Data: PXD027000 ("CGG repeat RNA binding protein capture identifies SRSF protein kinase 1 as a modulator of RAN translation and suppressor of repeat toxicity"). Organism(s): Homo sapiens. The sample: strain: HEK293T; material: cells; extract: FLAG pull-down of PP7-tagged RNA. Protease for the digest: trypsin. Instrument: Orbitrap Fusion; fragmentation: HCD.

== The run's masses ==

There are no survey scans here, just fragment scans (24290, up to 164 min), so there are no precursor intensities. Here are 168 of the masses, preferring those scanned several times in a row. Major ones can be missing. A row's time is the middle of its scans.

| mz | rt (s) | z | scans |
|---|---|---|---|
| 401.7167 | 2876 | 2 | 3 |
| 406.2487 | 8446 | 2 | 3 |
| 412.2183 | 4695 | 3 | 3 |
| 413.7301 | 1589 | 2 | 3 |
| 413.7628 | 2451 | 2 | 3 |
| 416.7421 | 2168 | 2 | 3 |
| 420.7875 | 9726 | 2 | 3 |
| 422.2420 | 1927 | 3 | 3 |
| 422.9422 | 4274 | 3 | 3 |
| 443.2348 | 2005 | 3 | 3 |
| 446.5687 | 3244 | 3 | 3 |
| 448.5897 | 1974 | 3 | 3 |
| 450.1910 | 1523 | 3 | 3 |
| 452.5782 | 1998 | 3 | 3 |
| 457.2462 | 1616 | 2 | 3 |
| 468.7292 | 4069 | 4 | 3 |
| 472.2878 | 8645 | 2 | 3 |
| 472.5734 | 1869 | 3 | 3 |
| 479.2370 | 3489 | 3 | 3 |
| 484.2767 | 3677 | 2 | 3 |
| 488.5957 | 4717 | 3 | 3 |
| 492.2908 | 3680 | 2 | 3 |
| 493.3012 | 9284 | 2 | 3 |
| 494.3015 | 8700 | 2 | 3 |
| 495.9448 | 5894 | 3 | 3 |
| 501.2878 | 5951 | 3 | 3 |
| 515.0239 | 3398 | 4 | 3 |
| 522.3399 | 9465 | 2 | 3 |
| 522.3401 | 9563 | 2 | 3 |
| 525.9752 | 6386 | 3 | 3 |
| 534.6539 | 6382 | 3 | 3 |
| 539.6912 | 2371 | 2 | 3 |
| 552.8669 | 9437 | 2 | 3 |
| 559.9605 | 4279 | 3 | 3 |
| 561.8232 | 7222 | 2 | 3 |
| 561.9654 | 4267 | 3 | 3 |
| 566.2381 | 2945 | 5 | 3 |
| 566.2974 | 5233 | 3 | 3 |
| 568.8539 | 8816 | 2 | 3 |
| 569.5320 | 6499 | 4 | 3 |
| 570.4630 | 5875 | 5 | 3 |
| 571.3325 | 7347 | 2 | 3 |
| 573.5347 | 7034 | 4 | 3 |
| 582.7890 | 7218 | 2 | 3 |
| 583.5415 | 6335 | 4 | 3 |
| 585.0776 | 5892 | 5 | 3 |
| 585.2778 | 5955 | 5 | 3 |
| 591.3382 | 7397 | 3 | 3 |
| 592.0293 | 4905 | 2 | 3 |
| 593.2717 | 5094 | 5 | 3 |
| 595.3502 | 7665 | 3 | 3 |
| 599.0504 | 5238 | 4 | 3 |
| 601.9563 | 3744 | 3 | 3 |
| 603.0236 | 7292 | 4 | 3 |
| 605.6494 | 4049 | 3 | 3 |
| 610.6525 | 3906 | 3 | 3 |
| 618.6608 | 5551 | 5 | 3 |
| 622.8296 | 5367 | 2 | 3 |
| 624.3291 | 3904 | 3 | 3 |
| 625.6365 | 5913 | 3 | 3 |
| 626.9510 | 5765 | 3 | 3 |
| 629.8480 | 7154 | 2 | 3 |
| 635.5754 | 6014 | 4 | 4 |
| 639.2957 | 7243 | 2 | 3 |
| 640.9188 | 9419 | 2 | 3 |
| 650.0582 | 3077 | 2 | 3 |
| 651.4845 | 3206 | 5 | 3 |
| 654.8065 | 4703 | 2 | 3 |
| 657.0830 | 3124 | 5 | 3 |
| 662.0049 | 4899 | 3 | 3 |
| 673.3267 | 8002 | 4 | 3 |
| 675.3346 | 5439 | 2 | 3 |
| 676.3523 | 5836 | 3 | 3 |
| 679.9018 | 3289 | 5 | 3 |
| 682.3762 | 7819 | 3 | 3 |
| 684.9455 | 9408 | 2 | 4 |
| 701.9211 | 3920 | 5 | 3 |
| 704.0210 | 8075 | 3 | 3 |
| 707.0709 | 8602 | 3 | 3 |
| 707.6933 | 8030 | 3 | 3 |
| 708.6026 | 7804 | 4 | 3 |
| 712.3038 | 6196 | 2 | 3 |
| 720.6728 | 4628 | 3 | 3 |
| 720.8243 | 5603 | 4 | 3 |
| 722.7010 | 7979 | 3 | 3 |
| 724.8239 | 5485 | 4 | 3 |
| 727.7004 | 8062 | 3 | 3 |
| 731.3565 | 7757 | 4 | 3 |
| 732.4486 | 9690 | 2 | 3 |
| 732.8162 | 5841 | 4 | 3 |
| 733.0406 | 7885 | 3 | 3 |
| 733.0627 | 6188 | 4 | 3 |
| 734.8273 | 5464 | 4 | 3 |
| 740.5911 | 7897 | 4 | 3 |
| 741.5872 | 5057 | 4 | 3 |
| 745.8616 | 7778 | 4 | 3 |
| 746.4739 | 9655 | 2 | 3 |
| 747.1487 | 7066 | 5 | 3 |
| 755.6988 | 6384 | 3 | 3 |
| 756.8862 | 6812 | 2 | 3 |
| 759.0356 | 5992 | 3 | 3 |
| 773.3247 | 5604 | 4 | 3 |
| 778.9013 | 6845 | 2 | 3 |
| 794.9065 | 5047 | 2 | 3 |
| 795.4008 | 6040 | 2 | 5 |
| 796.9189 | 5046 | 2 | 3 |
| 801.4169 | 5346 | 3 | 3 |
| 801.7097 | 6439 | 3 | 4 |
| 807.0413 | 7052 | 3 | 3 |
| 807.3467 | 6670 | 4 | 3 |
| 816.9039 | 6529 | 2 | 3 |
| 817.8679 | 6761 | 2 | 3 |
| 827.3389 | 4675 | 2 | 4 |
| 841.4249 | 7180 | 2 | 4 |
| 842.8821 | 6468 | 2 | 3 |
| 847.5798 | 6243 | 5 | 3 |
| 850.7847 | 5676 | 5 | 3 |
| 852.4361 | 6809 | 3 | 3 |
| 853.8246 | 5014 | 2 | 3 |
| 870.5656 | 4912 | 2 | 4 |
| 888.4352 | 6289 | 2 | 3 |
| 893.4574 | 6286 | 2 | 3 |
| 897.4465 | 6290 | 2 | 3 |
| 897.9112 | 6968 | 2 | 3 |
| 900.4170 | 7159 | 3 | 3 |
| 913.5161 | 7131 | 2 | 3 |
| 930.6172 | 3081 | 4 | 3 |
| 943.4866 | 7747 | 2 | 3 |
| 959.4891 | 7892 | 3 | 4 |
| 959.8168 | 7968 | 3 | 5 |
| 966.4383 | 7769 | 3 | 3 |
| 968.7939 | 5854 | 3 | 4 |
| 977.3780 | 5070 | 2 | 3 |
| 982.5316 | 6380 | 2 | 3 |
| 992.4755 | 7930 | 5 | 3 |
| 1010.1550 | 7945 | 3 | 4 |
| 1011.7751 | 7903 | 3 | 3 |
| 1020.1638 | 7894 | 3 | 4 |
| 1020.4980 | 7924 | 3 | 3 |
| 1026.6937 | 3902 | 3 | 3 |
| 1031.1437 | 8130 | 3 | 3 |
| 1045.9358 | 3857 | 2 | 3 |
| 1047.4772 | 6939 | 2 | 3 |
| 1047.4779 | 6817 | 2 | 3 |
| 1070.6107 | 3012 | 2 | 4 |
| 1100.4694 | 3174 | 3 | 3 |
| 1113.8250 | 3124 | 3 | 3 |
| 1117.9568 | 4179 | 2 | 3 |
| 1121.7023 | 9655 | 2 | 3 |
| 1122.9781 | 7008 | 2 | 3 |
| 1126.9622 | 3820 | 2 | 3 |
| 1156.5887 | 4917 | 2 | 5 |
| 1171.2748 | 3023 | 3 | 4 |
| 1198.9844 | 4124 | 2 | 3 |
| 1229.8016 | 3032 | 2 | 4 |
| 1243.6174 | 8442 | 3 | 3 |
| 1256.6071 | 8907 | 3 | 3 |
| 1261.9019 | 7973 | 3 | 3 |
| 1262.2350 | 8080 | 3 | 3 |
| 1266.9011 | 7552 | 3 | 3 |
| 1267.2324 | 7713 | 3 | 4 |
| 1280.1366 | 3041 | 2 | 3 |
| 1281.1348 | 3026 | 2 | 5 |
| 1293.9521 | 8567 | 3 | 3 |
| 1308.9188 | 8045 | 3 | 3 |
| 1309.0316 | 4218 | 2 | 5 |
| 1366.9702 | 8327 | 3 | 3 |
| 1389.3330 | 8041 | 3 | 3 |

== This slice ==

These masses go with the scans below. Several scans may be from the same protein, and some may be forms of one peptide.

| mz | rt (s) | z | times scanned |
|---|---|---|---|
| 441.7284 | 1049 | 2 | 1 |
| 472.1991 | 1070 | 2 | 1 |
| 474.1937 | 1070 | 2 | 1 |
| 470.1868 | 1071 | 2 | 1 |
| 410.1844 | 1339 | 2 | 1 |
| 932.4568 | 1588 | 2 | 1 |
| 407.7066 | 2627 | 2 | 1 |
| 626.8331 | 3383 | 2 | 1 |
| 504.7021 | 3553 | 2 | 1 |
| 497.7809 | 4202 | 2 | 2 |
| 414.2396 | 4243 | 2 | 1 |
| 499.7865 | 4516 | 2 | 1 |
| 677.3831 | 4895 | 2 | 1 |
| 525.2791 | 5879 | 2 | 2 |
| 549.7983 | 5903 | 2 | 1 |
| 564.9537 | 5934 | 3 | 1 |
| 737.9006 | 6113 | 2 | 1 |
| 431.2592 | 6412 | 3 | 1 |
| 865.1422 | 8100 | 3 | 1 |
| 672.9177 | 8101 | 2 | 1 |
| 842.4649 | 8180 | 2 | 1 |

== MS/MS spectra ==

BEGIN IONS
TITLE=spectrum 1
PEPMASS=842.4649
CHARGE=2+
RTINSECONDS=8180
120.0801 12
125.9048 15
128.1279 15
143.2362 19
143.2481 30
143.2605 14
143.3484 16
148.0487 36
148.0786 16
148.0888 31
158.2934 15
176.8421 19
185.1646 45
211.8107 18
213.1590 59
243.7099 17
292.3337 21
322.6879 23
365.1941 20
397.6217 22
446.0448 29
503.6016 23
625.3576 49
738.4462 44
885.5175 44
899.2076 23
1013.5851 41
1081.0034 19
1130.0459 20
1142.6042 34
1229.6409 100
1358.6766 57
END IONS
Rank 1: VLLESEQFLTELTR(+6)
Conf.: 99%
Fragment annotation: {"immonium F": 120.0801, "a(2)": 185.1646, "b(2)": 213.1590, "y(5)": 625.3576, "y(6)": 738.4462, "y(7)": 885.5175, "y(8)": 1013.5851, "y(9)": 1142.6042, "y(10)": 1229.6409, "y(11)": 1358.6766}

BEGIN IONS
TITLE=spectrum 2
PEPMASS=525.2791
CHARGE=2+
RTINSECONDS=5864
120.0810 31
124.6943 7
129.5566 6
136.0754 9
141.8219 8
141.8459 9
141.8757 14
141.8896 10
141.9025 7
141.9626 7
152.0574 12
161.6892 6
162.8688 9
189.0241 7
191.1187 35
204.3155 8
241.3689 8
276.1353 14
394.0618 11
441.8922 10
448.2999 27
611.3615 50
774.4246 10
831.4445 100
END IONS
Rank 1: AFGYYGPLR(+6)
Conf.: 99%
Fragment annotation: {"immonium F": 120.0810, "immonium Y": 136.0754, "a(2)": 191.1187, "b(3)": 276.1353, "y(4)": 448.2999, "y(5)": 611.3615, "y(6)": 774.4246, "y(7)": 831.4445}

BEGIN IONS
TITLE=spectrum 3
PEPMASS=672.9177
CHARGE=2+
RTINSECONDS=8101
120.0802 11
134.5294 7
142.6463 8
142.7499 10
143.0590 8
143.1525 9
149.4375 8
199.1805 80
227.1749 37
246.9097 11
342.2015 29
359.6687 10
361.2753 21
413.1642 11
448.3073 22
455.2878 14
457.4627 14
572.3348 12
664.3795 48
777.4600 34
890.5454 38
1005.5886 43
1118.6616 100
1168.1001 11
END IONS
Rank 1: IILDLISESPIK(+4)
Conf.: 99%
Fragment annotation: {"a(2)": 199.1805, "b(2)": 227.1749, "internal-ILD": 342.2015, "y(3)": 361.2753, "y(4)": 448.3073, "b(4)": 455.2878, "y(6)": 664.3795, "y(7)": 777.4600, "y(8)": 890.5454, "y(9)": 1005.5886, "y(10)": 1118.6616}

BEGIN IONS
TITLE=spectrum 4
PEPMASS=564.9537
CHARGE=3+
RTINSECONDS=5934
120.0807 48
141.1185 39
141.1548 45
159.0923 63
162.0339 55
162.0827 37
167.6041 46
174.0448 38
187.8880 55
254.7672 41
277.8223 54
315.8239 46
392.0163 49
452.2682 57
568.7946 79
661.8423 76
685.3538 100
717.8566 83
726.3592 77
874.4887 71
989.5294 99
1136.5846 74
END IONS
Rank 1: AAVEWFDGK(+4)DFQGSK(+4)
Conf.: 90%
Fragment annotation: {"immonium F": 120.0807, "immonium W": 159.0923, "y(10)^2+": 568.7946, "y(11)^2+": 661.8423, "y(6)": 685.3538, "y(12)-17^2+": 717.8566, "y(12)^2+": 726.3592, "y(8)": 874.4887, "y(9)": 989.5294, "y(10)": 1136.5846}

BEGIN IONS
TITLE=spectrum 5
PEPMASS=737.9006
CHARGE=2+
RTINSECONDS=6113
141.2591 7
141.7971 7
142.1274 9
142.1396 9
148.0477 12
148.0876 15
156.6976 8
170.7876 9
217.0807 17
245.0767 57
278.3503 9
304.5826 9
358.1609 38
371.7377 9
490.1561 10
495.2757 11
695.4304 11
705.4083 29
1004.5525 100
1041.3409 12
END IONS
Rank 1: DEILPTTPISEQK(+4)
Conf.: 90%
Fragment annotation: {"a(2)": 217.0807, "b(2)": 245.0767, "b(3)": 358.1609, "y(4)": 495.2757, "y(6)": 705.4083, "y(9)": 1004.5525}

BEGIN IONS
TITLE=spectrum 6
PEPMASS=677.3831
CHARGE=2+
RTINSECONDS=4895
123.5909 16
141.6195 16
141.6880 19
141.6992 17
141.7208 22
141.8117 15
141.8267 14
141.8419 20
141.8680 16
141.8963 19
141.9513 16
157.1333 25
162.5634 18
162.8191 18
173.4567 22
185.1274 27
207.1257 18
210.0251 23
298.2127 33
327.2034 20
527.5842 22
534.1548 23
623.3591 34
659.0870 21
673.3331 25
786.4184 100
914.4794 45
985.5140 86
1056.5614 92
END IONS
Rank 1: ALIAAQYSGAQVR(+6)
Conf.: 99%
Fragment annotation: {"a(2)": 157.1333, "b(2)": 185.1274, "b(3)": 298.2127, "y(6)": 623.3591, "y(7)": 786.4184, "y(8)": 914.4794, "y(9)": 985.5140, "y(10)": 1056.5614}

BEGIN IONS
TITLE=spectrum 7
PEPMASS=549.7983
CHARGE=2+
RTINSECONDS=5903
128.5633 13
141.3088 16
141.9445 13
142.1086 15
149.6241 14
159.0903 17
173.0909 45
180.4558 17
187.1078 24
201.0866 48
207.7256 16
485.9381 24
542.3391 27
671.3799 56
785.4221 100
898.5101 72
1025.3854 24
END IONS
Rank 1: AELNEFLTR(+6)
Conf.: 99%
Fragment annotation: {"a(2)": 173.0909, "b(2)": 201.0866, "y(4)": 542.3391, "y(5)": 671.3799, "y(6)": 785.4221, "y(7)": 898.5101}

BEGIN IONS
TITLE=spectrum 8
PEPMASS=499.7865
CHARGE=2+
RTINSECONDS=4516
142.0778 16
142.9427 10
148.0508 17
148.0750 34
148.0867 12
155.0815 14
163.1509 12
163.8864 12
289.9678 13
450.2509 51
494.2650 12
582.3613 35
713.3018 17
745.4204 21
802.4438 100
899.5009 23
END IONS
Rank 1: VPGYGLQVR(+10)
Conf.: 99%
Fragment annotation: {"internal-PG": 155.0815, "y(8)^2+": 450.2509, "y(5)": 582.3613, "y(6)": 745.4204, "y(7)": 802.4438, "y(8)": 899.5009}

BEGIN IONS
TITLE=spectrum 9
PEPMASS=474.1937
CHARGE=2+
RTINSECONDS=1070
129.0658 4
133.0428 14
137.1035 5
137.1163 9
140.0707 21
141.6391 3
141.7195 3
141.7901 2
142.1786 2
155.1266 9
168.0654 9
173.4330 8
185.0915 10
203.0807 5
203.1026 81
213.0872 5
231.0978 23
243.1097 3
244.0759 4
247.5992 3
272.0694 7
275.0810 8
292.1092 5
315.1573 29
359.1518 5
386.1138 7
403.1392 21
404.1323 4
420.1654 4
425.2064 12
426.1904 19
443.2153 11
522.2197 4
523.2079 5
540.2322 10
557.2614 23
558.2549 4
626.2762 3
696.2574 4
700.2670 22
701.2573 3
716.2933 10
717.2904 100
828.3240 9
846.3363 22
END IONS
Rank 1: TEC(cam)NQC(cam)K(+8)
Conf.: 99%
Fragment annotation: {"immonium C(cam)": 133.0428, "y(1)-18": 137.1163, "y(1)": 155.1266, "a(2)": 203.1026, "b(2)-18": 213.0872, "b(2)": 231.0978, "internal-NQ": 243.1097, "internal-C(cam)N": 275.0810, "y(2)": 315.1573, "y(5)^2+": 359.1518, "internal-C(cam)NQ": 403.1392, "y(3)-18": 425.2064, "y(3)-17": 426.1904, "y(3)": 443.2153, "y(4)-17": 540.2322, "y(4)": 557.2614, "y(5)-17": 700.2670, "y(5)": 717.2904, "y(6)-18": 828.3240, "y(6)": 846.3363}

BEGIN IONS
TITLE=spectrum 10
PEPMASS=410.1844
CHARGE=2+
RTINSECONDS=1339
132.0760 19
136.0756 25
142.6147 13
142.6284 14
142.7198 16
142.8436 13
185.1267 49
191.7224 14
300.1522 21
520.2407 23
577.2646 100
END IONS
Rank 1: NQGGYDR(+10)
Conf.: 99%
Fragment annotation: {"immonium Y": 136.0756, "y(1)": 185.1267, "y(2)": 300.1522, "y(4)": 520.2407, "y(5)": 577.2646}

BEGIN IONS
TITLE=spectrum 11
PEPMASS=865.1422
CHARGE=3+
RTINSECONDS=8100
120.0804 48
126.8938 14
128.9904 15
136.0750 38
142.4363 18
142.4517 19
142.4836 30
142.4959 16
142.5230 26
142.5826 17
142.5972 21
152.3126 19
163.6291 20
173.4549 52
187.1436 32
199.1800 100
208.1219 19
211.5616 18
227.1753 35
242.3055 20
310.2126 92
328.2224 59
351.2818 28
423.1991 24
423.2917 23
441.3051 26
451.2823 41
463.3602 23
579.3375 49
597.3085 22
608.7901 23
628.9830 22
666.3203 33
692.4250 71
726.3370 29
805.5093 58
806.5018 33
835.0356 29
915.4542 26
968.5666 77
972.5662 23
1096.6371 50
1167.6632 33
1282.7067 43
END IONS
Rank 1: IITITGTQDQIQNAQYLLQNSVK(+4)
Conf.: 90%
Fragment annotation: {"immonium Y": 136.0750, "a(2)": 199.1800, "b(2)": 227.1753, "b(3)-18": 310.2126, "b(3)": 328.2224, "b(4)-18": 423.2917, "b(4)": 441.3051, "y(4)": 451.2823, "y(5)": 579.3375, "y(6)": 692.4250, "y(7)": 805.5093, "y(8)": 968.5666, "y(9)": 1096.6371, "y(10)": 1167.6632}

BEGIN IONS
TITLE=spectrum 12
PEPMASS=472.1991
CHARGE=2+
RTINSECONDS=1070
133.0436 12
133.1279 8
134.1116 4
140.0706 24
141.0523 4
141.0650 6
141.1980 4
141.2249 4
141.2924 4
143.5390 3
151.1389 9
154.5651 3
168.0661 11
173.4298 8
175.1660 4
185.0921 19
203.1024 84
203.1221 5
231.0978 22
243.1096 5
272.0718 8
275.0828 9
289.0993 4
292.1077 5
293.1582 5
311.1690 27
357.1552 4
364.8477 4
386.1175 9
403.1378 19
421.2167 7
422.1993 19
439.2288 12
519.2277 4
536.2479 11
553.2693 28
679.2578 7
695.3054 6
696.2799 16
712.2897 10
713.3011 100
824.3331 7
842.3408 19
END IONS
Compared with scan 9, this peptide measures about 3.99 Da lighter. Shared peaks include that scan's b(2). Shifted by that mass: that scan's y(1) to 151.1389, y(2) to 311.1690, y(3) to 439.2288, y(4) to 553.2693, y(5) to 713.3011.
Rank 1: TEC(cam)NQC(cam)K(+4)
Conf.: 99%
Fragment annotation: {"immonium C(cam)": 133.0436, "y(1)-18": 133.1279, "y(1)-17": 134.1116, "y(1)": 151.1389, "a(2)": 203.1024, "b(2)": 231.0978, "internal-NQ": 243.1096, "internal-C(cam)N": 275.0828, "internal-QC(cam)": 289.0993, "y(2)-18": 293.1582, "y(2)": 311.1690, "y(5)^2+": 357.1552, "internal-C(cam)NQ": 403.1378, "y(3)-18": 421.2167, "y(3)-17": 422.1993, "y(3)": 439.2288, "y(4)-17": 536.2479, "y(4)": 553.2693, "y(5)-17": 696.2799, "y(5)": 713.3011, "y(6)-18": 824.3331, "y(6)": 842.3408}

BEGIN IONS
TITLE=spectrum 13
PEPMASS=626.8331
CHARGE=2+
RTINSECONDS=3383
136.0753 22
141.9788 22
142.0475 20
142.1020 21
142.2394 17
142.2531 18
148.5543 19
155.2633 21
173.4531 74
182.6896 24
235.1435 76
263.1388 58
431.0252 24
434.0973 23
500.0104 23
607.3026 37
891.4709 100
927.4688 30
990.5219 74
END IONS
Rank 1: VYVGNLGNNGNK(+4)
Conf.: 80%
Fragment annotation: {"immonium Y": 136.0753, "a(2)": 235.1435, "b(2)": 263.1388, "y(6)": 607.3026, "y(9)": 891.4709, "y(10)": 990.5219}

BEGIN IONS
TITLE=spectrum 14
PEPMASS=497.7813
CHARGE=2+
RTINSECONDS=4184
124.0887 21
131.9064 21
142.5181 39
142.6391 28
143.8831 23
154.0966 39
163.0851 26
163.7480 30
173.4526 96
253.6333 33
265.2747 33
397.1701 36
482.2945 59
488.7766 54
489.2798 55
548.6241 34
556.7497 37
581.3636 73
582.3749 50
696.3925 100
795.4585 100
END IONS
Rank 1: unidentified

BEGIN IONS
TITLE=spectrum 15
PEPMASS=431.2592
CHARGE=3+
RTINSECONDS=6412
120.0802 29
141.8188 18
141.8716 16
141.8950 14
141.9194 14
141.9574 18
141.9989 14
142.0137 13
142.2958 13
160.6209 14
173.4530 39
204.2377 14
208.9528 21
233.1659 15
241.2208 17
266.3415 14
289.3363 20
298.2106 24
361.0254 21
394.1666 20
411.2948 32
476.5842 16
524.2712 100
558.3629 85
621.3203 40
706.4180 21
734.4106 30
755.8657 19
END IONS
Rank 1: IR(+10)EDPLFIIR(+10)
Conf.: 99%
Fragment annotation: {"immonium F": 120.0802, "y(2)": 298.2106, "y(3)": 411.2948, "b(4)": 524.2712, "y(4)": 558.3629, "b(5)": 621.3203, "b(6)": 734.4106}

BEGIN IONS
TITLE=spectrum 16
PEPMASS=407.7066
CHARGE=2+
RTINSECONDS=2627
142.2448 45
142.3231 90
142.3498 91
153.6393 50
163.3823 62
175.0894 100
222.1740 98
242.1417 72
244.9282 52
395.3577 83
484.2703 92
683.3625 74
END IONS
Rank 1: MAQFDAK(+4)
Conf.: 98%
Fragment annotation: {"a(2)": 175.0894, "y(2)": 222.1740, "y(4)": 484.2703, "y(6)": 683.3625}

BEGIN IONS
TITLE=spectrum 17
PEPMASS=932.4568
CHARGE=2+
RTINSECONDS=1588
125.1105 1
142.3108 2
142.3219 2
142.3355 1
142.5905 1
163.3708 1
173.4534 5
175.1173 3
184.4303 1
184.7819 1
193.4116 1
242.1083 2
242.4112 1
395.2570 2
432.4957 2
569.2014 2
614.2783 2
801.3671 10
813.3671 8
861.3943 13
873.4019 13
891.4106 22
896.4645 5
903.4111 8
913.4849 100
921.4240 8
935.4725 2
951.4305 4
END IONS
Rank 1: unknown

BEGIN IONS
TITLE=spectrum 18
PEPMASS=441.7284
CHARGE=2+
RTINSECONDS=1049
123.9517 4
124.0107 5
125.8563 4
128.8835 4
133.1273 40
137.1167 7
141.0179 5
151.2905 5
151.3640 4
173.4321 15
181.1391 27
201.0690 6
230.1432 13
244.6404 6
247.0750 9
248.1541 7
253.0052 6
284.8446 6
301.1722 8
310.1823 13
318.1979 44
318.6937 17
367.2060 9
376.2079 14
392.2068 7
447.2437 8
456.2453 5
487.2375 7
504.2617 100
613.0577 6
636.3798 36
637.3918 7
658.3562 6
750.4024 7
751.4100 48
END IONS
Rank 1: MDK(+4)GEHR(+6)
Conf.: 99%
Fragment annotation: {"y(1)": 181.1391, "b(2)": 247.0750, "internal-DK(+4)": 248.1541, "y(2)-17": 301.1722, "y(5)-17^2+": 310.1823, "y(2)": 318.1979, "y(5)^2+": 318.6937, "y(6)-18^2+": 367.2060, "y(6)^2+": 376.2079, "y(3)": 447.2437, "y(4)-17": 487.2375, "y(4)": 504.2617, "y(5)": 636.3798, "y(6)": 751.4100}

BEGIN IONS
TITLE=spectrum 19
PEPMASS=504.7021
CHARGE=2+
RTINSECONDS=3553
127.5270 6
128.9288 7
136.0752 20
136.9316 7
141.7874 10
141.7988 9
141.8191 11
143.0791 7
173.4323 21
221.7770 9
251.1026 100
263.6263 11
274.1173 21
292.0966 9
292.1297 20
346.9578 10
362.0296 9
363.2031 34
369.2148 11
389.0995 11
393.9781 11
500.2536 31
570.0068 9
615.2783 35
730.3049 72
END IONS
Rank 1: DYDDMSPR(+10)
Conf.: 99%
Fragment annotation: {"immonium Y": 136.0752, "a(2)": 251.1026, "y(3)": 369.2148, "y(4)": 500.2536, "y(5)": 615.2783, "y(6)": 730.3049}

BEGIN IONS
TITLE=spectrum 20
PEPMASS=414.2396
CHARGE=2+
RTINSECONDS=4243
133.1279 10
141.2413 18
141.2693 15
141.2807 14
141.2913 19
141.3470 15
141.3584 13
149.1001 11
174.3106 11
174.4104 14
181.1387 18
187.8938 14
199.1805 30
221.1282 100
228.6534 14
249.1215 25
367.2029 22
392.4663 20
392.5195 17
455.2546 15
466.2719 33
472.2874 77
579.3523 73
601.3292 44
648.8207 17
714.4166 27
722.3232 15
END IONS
Rank 1: TFLVGER(+6)
Conf.: 98%
Fragment annotation: {"y(1)": 181.1387, "a(2)": 221.1282, "b(2)": 249.1215, "y(3)": 367.2029, "y(4)": 466.2719, "y(5)": 579.3523}

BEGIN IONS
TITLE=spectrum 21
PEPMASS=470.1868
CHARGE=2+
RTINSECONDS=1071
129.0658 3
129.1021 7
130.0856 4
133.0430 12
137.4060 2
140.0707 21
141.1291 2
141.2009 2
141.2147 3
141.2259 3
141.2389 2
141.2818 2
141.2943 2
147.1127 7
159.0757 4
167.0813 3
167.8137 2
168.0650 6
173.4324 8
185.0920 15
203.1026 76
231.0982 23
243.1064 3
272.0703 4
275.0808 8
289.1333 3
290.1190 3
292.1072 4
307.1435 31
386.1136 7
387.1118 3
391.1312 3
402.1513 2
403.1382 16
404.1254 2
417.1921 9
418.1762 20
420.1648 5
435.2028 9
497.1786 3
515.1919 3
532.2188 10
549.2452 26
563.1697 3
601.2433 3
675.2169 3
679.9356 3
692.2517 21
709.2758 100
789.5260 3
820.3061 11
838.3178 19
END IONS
Compared with scan 12, the neutral mass is about 4.02 Da lighter. Recurring here: that scan's b(2). Shifted by that mass: scan 12's y(1) to 147.1127, y(2) to 307.1435, y(3) to 435.2028, y(4) to 549.2452, y(5) to 709.2758.
Rank 1: TEC(cam)NQC(cam)K
Conf.: 99%
Fragment annotation: {"y(1)-18": 129.1021, "y(1)-17": 130.0856, "immonium C(cam)": 133.0430, "y(1)": 147.1127, "a(2)": 203.1026, "b(2)": 231.0982, "internal-NQ": 243.1064, "internal-C(cam)N": 275.0808, "y(2)-18": 289.1333, "y(2)-17": 290.1190, "y(2)": 307.1435, "internal-EC(cam)N-18": 386.1136, "b(3)": 391.1312, "internal-C(cam)NQ": 403.1382, "internal-EC(cam)N": 404.1254, "y(3)-18": 417.1921, "y(3)-17": 418.1762, "y(3)": 435.2028, "y(4)-17": 532.2188, "y(4)": 549.2452, "internal-C(cam)NQC(cam)": 563.1697, "y(5)-17": 692.2517, "y(5)": 709.2758, "y(6)-18": 820.3061, "y(6)": 838.3178}

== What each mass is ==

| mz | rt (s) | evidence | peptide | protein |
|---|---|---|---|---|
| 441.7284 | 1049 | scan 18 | MDK(+4)GEHR(+6) | EWSR1 |
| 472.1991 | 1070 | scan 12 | TEC(cam)NQC(cam)K(+4) | EWSR1 |
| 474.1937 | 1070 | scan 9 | TEC(cam)NQC(cam)K(+8) | EWSR1 |
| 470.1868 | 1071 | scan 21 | TEC(cam)NQC(cam)K | EWSR1 |
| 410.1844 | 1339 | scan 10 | NQGGYDR(+10) | RBM3 |
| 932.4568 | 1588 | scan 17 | unknown | - |
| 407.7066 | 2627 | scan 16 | MAQFDAK(+4) | EEF1G |
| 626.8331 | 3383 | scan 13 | VYVGNLGNNGNK(+4) (uncertain) | SRSF3, if the peptide is right |
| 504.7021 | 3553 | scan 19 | DYDDMSPR(+10) | HNRNPK |
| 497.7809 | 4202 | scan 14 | unknown | - |
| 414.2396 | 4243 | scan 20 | TFLVGER(+6) | EEF1G |
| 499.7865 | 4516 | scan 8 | VPGYGLQVR(+10) | CWC25 |
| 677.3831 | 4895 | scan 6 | ALIAAQYSGAQVR(+6) | EEF1G |
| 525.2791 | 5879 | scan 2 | AFGYYGPLR(+6) | SRSF3 |
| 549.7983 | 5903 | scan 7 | AELNEFLTR(+6) | RPS3 |
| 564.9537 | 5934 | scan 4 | AAVEWFDGK(+4)DFQGSK(+4) | EWSR1 |
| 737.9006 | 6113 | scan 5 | DEILPTTPISEQK(+4) | RPS3 |
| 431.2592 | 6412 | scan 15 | IR(+10)EDPLFIIR(+10) | CWC25 |
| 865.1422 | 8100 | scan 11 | IITITGTQDQIQNAQYLLQNSVK(+4) | HNRNPK |
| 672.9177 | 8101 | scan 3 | IILDLISESPIK(+4) | HNRNPK |
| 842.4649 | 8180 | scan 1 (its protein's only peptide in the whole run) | VLLESEQFLTELTR(+6) | SRP14 (rests on one peptide) |

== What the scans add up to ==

- Scans 3, 11 and 19: 3 peptides of Heterogeneous nuclear ribonucleoprotein K (HNRNPK, P61978). These scans cover residues 208-219, 279-286 and 434-456 of its 463 residues.
- Scans 4, 9, 12, 18 and 21: 3 peptides of RNA-binding protein EWS (EWSR1, Q01844). These scans cover residues 425-439, 538-544 and 642-648 of its 656 residues.
- Scans 5 and 7: 2 peptides of Small ribosomal subunit protein uS3 (RPS3, P23396). These scans cover residues 19-27 and 215-227 of its 243 residues.
- Scans 6, 16 and 20: 3 peptides of Elongation factor 1-gamma (EEF1G, P26641). These scans cover residues 18-30, 150-156 and 213-219 of its 437 residues.
- Scans 8 and 15: 2 peptides of Pre-mRNA-splicing factor CWC25 homolog (CWC25, Q9NXE8). These scans cover residues 134-143 and 224-232 of its 425 residues.